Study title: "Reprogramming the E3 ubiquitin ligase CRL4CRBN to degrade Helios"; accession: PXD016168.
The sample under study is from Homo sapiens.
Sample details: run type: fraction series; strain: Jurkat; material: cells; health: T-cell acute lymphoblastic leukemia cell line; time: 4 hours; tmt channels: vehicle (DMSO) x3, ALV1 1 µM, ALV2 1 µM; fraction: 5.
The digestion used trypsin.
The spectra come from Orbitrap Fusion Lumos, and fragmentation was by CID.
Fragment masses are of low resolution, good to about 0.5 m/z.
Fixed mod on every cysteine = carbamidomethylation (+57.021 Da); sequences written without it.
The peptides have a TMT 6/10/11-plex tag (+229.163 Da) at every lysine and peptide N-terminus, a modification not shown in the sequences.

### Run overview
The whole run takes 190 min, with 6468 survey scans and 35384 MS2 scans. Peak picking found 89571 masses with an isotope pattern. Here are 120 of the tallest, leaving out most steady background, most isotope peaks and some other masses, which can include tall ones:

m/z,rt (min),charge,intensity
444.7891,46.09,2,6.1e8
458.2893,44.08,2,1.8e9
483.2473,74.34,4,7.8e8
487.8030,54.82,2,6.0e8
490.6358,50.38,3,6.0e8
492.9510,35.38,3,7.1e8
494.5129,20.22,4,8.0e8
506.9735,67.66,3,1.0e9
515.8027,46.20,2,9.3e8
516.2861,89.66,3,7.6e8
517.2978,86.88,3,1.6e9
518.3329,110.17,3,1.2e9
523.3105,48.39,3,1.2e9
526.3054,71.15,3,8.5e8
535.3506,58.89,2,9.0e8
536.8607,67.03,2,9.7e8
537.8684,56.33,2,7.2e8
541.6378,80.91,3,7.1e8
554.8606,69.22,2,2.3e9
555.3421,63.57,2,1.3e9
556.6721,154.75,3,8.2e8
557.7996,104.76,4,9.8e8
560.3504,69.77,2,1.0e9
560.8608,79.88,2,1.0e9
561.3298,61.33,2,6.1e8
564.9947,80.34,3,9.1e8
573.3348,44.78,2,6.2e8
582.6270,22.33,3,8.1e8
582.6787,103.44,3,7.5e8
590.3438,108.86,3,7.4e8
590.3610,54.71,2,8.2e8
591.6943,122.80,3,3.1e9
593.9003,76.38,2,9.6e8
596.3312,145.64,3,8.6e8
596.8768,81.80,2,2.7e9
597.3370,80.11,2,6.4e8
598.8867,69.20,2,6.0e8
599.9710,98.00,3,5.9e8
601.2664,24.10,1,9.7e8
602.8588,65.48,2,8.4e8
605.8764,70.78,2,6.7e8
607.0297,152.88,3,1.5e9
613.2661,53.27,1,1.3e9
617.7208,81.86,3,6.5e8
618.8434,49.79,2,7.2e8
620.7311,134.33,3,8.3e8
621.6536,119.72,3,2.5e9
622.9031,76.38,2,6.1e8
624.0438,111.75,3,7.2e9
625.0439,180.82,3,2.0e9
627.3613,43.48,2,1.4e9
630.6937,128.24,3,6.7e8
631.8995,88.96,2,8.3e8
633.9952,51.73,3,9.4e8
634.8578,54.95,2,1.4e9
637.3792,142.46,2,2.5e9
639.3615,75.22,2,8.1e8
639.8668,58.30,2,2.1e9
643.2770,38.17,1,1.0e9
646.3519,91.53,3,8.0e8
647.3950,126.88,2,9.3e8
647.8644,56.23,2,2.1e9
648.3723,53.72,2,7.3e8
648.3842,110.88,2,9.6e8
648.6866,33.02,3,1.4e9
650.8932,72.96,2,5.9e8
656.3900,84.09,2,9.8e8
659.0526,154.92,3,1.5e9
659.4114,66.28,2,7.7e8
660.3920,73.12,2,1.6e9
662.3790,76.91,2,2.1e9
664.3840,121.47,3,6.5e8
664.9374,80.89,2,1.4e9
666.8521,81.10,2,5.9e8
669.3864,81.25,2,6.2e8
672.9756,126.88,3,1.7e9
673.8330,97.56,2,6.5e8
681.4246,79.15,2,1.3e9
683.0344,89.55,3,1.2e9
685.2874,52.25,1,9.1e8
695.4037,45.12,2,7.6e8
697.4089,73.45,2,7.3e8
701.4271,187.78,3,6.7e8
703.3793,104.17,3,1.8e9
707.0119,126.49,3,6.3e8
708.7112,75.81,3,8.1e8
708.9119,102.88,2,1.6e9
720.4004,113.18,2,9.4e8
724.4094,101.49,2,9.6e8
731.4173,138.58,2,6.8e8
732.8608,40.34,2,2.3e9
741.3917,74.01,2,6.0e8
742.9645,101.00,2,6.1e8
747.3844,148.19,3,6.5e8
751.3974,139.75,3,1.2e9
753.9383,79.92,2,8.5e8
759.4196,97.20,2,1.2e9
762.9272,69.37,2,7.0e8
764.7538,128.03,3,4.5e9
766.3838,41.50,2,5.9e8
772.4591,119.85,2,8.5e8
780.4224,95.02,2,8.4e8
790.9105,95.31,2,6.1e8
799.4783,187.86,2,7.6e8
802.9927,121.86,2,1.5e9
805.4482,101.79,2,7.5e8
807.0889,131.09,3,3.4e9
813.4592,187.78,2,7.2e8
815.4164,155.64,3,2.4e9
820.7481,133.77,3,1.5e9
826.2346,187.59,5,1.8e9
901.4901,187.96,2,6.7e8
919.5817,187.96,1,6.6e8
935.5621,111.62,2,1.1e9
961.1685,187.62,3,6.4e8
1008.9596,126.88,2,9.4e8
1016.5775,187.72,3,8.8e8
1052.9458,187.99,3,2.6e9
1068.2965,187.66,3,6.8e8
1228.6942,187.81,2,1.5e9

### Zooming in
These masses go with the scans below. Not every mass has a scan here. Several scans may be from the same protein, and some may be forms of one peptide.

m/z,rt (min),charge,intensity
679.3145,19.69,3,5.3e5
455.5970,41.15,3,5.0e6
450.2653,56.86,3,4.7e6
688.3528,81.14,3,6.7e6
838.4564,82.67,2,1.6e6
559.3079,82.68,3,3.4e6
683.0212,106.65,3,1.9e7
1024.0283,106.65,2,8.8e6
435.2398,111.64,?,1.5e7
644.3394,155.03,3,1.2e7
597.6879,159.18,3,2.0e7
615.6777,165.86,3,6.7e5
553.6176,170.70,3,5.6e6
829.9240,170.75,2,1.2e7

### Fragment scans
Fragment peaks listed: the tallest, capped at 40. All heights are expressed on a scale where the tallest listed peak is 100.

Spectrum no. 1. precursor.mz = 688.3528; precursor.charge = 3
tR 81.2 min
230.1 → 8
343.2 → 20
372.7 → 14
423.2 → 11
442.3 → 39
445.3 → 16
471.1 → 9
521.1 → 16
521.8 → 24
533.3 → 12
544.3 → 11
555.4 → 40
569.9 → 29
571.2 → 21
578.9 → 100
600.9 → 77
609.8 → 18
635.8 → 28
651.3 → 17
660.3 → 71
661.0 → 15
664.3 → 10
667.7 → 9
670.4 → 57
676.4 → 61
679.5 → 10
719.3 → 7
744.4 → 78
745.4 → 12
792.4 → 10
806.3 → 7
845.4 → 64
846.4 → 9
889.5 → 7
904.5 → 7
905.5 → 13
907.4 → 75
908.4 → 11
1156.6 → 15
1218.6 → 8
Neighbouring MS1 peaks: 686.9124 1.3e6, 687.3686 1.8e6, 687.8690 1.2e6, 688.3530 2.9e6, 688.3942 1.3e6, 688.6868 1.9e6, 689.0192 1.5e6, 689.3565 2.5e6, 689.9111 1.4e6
Candidate: GM(ox)IDGSTPTITPNPNFR
Estimated confidence: highly likely
Fragment ions: {"y(6)++": 372.7, "y(7)++": 423.2, "y(4)+": 533.3, "b(9)-H2O++": 544.3, "y(10)-H2O++": 569.9, "y(10)++": 578.9, "b(10)-H2O++": 600.9, "b(10)++": 609.8, "b(11)-H2O++": 651.3, "b(11)++": 660.3, "y(12)-NH3++ or y(12)-H2O++": 664.3, "b(5)+": 719.3, "y(6)+": 744.4, "y(6)+ 13C": 745.4, "b(6)+": 806.3, "y(7)+": 845.4, "y(7)+ 13C": 846.4, "b(7)+": 907.4, "b(7)+ 13C": 908.4, "y(10)+": 1156.6, "b(10)+": 1218.6}

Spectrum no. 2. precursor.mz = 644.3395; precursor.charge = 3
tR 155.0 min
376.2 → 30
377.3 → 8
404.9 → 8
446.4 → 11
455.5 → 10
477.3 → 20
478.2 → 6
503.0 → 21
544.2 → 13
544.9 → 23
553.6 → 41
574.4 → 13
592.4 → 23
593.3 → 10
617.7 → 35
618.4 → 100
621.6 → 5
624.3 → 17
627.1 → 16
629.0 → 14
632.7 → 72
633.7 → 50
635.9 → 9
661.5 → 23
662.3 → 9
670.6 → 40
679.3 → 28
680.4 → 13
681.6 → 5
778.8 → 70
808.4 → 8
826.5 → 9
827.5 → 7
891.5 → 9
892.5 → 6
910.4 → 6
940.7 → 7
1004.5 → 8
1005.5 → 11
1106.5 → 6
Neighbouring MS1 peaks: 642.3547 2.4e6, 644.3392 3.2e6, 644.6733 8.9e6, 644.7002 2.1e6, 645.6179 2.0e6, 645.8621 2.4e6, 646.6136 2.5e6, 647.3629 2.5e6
Candidate: CDICLLTFSDTK
Estimated confidence: almost certain
Fragment ions: {"y(1)+": 376.2, "y(1)+ 13C": 377.3, "b(5)++": 446.4, "y(6)-H2O++": 455.5, "y(2)+": 477.3, "y(2)+ 13C": 478.2, "b(6)++": 503.0, "b(7)++": 553.6, "y(3)-H2O+": 574.4, "y(3)+": 592.4, "y(3)+ 13C": 593.3, "b(8)-H2O++": 617.7, "b(3)+": 618.4, "b(8)++": 627.1, "b(9)++": 670.6, "y(4)+": 679.3, "y(4)+ 13C": 680.4, "b(11)++": 778.8, "y(5)-H2O+": 808.4, "y(5)+": 826.5, "b(5)+": 891.5, "b(5)+ 13C": 892.5, "y(6)-NH3+": 910.4, "b(6)+": 1004.5}

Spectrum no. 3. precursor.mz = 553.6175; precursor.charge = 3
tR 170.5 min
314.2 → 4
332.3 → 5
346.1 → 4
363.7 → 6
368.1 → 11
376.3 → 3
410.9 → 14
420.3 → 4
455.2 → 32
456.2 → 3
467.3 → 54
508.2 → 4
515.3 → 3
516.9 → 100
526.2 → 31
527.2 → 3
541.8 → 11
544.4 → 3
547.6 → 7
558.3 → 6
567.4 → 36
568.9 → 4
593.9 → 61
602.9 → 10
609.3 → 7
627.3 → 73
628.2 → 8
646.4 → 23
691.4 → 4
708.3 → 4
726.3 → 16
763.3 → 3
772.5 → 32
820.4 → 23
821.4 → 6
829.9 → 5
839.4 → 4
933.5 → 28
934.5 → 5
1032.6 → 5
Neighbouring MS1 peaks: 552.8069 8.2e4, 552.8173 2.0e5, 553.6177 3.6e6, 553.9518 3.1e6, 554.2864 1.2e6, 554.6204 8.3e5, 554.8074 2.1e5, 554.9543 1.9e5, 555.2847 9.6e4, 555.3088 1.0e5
Candidate: QWFELVTASDHP
Estimated confidence: almost certain
Fragment ions: {"y(6)++": 314.2, "y(7)++": 363.7, "y(3)+": 368.1, "b(4)++": 410.9, "y(8)++": 420.3, "y(4)+": 455.2, "y(4)+ 13C": 456.2, "b(5)++": 467.3, "y(5)-H2O+": 508.2, "b(6)++": 516.9, "y(5)+": 526.2, "b(2)+": 544.4, "precursor-H2O+++": 547.6, "b(7)++": 567.4, "b(8)-H2O++": 593.9, "b(8)++": 602.9, "y(6)-H2O+": 609.3, "y(6)+": 627.3, "y(6)+ 13C": 628.2, "b(9)++": 646.4, "b(3)+": 691.4, "y(7)-H2O+": 708.3, "y(7)+": 726.3, "b(11)++": 772.5, "b(4)+": 820.4, "y(8)+": 839.4, "b(5)+": 933.5, "b(5)+ 13C": 934.5, "b(6)+": 1032.6}

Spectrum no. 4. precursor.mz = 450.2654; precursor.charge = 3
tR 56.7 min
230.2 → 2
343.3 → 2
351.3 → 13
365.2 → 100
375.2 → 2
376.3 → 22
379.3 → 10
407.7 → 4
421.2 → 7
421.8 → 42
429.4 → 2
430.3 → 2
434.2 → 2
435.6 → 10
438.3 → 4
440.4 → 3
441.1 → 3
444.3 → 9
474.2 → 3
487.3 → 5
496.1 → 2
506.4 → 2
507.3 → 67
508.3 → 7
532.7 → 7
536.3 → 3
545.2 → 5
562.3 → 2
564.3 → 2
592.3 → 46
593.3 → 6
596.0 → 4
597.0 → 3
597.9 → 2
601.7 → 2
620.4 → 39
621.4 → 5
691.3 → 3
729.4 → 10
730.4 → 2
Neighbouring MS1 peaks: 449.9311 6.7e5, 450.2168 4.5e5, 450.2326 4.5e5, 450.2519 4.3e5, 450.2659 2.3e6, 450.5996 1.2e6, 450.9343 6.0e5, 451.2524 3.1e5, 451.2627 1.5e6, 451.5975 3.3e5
Candidate: GFSAHLMK
Estimated confidence: almost certain
Fragment ions: {"b(5)++": 365.2, "y(1)+": 376.3, "y(4)++": 379.3, "b(6)++": 421.8, "precursor-H2O+++": 444.3, "b(7)++": 487.3, "y(2)+": 507.3, "y(2)+ 13C": 508.3, "b(4)+": 592.3, "b(4)+ 13C": 593.3, "y(3)+": 620.4, "y(3)+ 13C": 621.4, "b(5)+": 729.4, "b(5)+ 13C": 730.4}

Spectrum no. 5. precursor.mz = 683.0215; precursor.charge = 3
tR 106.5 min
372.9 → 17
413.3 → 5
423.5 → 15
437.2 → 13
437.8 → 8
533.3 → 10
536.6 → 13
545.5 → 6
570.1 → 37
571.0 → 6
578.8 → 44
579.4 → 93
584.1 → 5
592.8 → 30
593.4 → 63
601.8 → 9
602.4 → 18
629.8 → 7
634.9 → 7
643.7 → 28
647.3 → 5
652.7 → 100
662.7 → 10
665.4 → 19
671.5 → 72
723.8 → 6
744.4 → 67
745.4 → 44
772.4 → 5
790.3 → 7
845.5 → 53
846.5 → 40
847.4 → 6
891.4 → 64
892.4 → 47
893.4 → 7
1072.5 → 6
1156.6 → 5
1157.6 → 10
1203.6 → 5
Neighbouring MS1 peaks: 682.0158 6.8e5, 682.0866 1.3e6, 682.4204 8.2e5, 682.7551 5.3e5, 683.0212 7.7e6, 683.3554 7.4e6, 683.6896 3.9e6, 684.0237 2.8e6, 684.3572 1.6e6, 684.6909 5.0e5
Against scan 1, this peptide measures about 15.99 Da lighter. Recurring here: that scan's y(4)+, y(6)+, y(6)++, y(7)+, y(7)++, y(10)+ and y(10)++. Shifted by that mass, divided by the ion's charge: scan 1's b(6)+ to 790.3, b(7)+ to 891.4, b(10)++ to 601.8, b(11)++ to 652.7.
Candidate: GMIDGSTPTITPNPNFR
Estimated confidence: highly likely
Fragment ions: {"y(6)++": 372.9, "y(7)++": 423.5, "y(4)+": 533.3, "b(9)-H2O++": 536.6, "b(9)++": 545.5, "y(10)++": 578.8, "b(10)-H2O++": 592.8, "b(10)++": 601.8, "y(11)++": 629.8, "b(11)-H2O++": 643.7, "y(5)+": 647.3, "b(11)++": 652.7, "y(6)+": 744.4, "b(6)-H2O+": 772.4, "b(6)+": 790.3, "y(7)+": 845.5, "b(7)+": 891.4, "b(7)+ 13C": 892.4, "y(10)+": 1156.6}

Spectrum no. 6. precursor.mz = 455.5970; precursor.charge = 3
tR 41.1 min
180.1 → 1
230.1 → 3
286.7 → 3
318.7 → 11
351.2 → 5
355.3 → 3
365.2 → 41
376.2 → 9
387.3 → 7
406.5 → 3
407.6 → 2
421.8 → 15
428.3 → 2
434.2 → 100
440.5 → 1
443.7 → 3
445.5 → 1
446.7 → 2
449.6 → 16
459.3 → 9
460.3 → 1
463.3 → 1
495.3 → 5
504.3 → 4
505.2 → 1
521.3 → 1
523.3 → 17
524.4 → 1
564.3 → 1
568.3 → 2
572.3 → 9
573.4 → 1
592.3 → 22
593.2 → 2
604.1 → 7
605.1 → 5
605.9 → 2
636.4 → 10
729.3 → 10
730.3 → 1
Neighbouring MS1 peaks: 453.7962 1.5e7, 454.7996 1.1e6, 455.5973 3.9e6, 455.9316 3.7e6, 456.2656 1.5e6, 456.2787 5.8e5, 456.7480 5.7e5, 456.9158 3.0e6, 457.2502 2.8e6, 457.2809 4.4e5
Compared with scan 4, this peptide measures about 15.99 Da heavier. Shared peaks include that scan's b(4)+, b(5)+, b(5)++, b(6)++ and y(1)+. Moved by the same mass, divided by the ion's charge: that scan's b(7)++ to 495.3, y(2)+ to 523.3, y(3)+ to 636.4, y(4)++ to 387.3.
Candidate: GFSAHLM(ox)K
Estimated confidence: almost certain
Fragment ions: {"y(3)++": 318.7, "b(5)++": 365.2, "y(1)+": 376.2, "y(4)++": 387.3, "b(6)++": 421.8, "b(2)+": 434.2, "precursor-H2O+++": 449.6, "b(7)++": 495.3, "y(2)+": 523.3, "y(2)+ 13C": 524.4, "b(4)+": 592.3, "b(4)+ 13C": 593.2, "y(3)+": 636.4, "b(5)+": 729.3, "b(5)+ 13C": 730.3}

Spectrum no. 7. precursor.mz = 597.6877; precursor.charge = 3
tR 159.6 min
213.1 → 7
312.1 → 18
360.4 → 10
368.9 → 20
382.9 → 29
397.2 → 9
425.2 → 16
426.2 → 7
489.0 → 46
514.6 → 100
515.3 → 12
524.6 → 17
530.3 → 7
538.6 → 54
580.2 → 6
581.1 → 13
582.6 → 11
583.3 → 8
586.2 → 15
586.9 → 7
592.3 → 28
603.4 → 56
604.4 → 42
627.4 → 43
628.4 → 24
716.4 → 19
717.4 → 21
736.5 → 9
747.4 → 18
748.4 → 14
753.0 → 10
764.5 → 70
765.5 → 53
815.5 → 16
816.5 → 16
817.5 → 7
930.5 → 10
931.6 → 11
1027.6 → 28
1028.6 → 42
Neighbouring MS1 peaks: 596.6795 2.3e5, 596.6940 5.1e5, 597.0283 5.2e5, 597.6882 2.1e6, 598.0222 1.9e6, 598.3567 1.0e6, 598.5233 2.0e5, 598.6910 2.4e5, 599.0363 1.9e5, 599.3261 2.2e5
Candidate: LIGNHPDVLPFALR
Estimated confidence: almost certain
Fragment ions: {"b(5)++": 382.9, "b(7)++": 489.0, "y(9)++": 514.6, "b(8)++": 538.6, "y(5)+": 603.4, "b(4)+": 627.4, "y(6)+": 716.4, "b(11)++": 717.4, "a(5)+": 736.5, "b(5)-NH3+": 747.4, "b(5)+": 764.5, "y(7)+": 815.5, "y(8)+": 930.5, "y(9)+": 1027.6}

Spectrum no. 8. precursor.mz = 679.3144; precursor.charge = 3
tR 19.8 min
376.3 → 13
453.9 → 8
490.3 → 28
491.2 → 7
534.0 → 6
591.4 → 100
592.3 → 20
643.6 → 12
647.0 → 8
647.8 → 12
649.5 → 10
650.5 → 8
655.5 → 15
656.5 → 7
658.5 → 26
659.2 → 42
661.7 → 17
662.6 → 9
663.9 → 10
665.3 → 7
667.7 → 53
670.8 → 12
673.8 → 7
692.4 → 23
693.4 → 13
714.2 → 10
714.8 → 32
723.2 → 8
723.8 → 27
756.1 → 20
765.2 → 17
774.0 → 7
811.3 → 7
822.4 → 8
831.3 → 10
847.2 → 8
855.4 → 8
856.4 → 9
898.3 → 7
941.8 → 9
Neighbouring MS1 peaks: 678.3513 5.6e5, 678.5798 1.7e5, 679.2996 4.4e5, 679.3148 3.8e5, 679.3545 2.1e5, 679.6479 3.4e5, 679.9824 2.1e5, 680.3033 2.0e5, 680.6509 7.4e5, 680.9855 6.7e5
Candidate: YHCTDCDYTTNK
Estimated confidence: almost certain
Fragment ions: {"y(1)+": 376.3, "b(5)++": 453.9, "y(2)+": 490.3, "y(2)+ 13C": 491.2, "b(6)++": 534.0, "y(3)+ or b(7)++": 591.4, "b(8)-H2O++": 663.9, "y(9)++": 673.8, "y(4)+": 692.4, "y(4)+ 13C": 693.4, "b(9)++": 723.2, "b(10)++": 774.0, "b(11)++": 831.3, "y(5)+": 855.4}

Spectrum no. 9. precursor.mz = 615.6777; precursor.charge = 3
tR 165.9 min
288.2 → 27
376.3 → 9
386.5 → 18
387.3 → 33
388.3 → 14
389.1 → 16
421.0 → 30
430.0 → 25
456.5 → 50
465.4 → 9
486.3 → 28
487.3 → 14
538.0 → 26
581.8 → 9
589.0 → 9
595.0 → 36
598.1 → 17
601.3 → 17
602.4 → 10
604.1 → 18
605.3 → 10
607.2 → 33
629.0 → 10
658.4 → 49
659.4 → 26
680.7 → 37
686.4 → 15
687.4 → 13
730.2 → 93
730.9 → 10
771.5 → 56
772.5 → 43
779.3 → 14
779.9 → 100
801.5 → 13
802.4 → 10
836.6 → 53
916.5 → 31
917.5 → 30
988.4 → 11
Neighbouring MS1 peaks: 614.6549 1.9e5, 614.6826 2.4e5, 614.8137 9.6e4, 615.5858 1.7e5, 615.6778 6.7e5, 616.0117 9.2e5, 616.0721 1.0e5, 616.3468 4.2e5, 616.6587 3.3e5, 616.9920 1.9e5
Candidate: DSLLISADDAEVVLR
Estimated confidence: almost certain
Fragment ions: {"y(2)+": 288.2, "y(3)+": 387.3, "b(7)-H2O++": 456.5, "b(7)++": 465.4, "y(4)+": 486.3, "y(10)++": 538.0, "b(4)+": 658.4, "b(4)+ 13C": 659.4, "b(11)++": 680.7, "y(6)+": 686.4, "b(12)++": 730.2, "b(5)+": 771.5, "b(13)++": 779.3, "y(7)+": 801.5, "y(8)+": 916.5}

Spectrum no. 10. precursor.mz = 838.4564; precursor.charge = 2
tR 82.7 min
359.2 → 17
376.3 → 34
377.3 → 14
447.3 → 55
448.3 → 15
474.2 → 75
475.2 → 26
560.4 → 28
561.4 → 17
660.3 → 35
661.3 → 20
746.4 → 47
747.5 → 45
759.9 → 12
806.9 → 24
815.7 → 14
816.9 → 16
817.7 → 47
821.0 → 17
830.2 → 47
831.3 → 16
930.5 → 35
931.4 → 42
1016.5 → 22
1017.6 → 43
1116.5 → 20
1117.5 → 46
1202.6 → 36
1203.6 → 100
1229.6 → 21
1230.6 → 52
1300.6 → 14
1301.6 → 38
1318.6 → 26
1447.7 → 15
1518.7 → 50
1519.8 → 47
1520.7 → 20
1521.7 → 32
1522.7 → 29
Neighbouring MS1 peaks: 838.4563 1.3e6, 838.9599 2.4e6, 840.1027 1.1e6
Candidate: EDGEGNVWIAK
Estimated confidence: almost certain
Fragment ions: {"b(1)+": 359.2, "y(1)+": 376.3, "y(2)+": 447.3, "y(2)+ 13C": 448.3, "b(2)+": 474.2, "b(2)+ 13C": 475.2, "y(3)+": 560.4, "b(4)+": 660.3, "b(4)+ 13C": 661.3, "y(4)+": 746.4, "b(7)+": 930.5, "y(7)+": 1016.5, "b(8)+": 1116.5, "y(9)+": 1202.6, "b(9)+": 1229.6, "b(10)+": 1300.6}

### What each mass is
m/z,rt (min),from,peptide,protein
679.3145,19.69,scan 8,YHCTDCDYTTNK,ZFY
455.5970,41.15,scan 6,GFSAHLM(ox)K,MDN1
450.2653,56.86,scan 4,GFSAHLMK,MDN1
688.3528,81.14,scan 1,GM(ox)IDGSTPTITPNPNFR,MDN1
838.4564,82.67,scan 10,EDGEGNVWIAK,TTL
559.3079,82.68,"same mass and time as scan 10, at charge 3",EDGEGNVWIAK,TTL
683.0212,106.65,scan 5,GMIDGSTPTITPNPNFR,MDN1
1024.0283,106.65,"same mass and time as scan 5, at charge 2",GMIDGSTPTITPNPNFR,MDN1
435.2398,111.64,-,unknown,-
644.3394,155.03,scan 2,CDICLLTFSDTK,ZFY (or a close relative)
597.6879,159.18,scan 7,LIGNHPDVLPFALR,MDN1
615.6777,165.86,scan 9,DSLLISADDAEVVLR,MDN1
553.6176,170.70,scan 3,QWFELVTASDHP,MDN1
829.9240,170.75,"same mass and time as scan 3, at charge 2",QWFELVTASDHP,MDN1

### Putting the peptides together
- Scans 1, 3, 4, 5, 6, 7 and 9: 5 peptides of Midasin (MDN1, Q9NU22). These scans cover residues 101-114, 2131-2145, 2271-2287, 4227-4234 and 5585-5596 of its 5596 residues.
- Scans 2 and 8: 2 peptides of Zinc finger Y-chromosomal protein (ZFY, P08048). These scans cover residues 452-463 and 603-614 of its 801 residues. 1 of the peptides could also come from a close relative.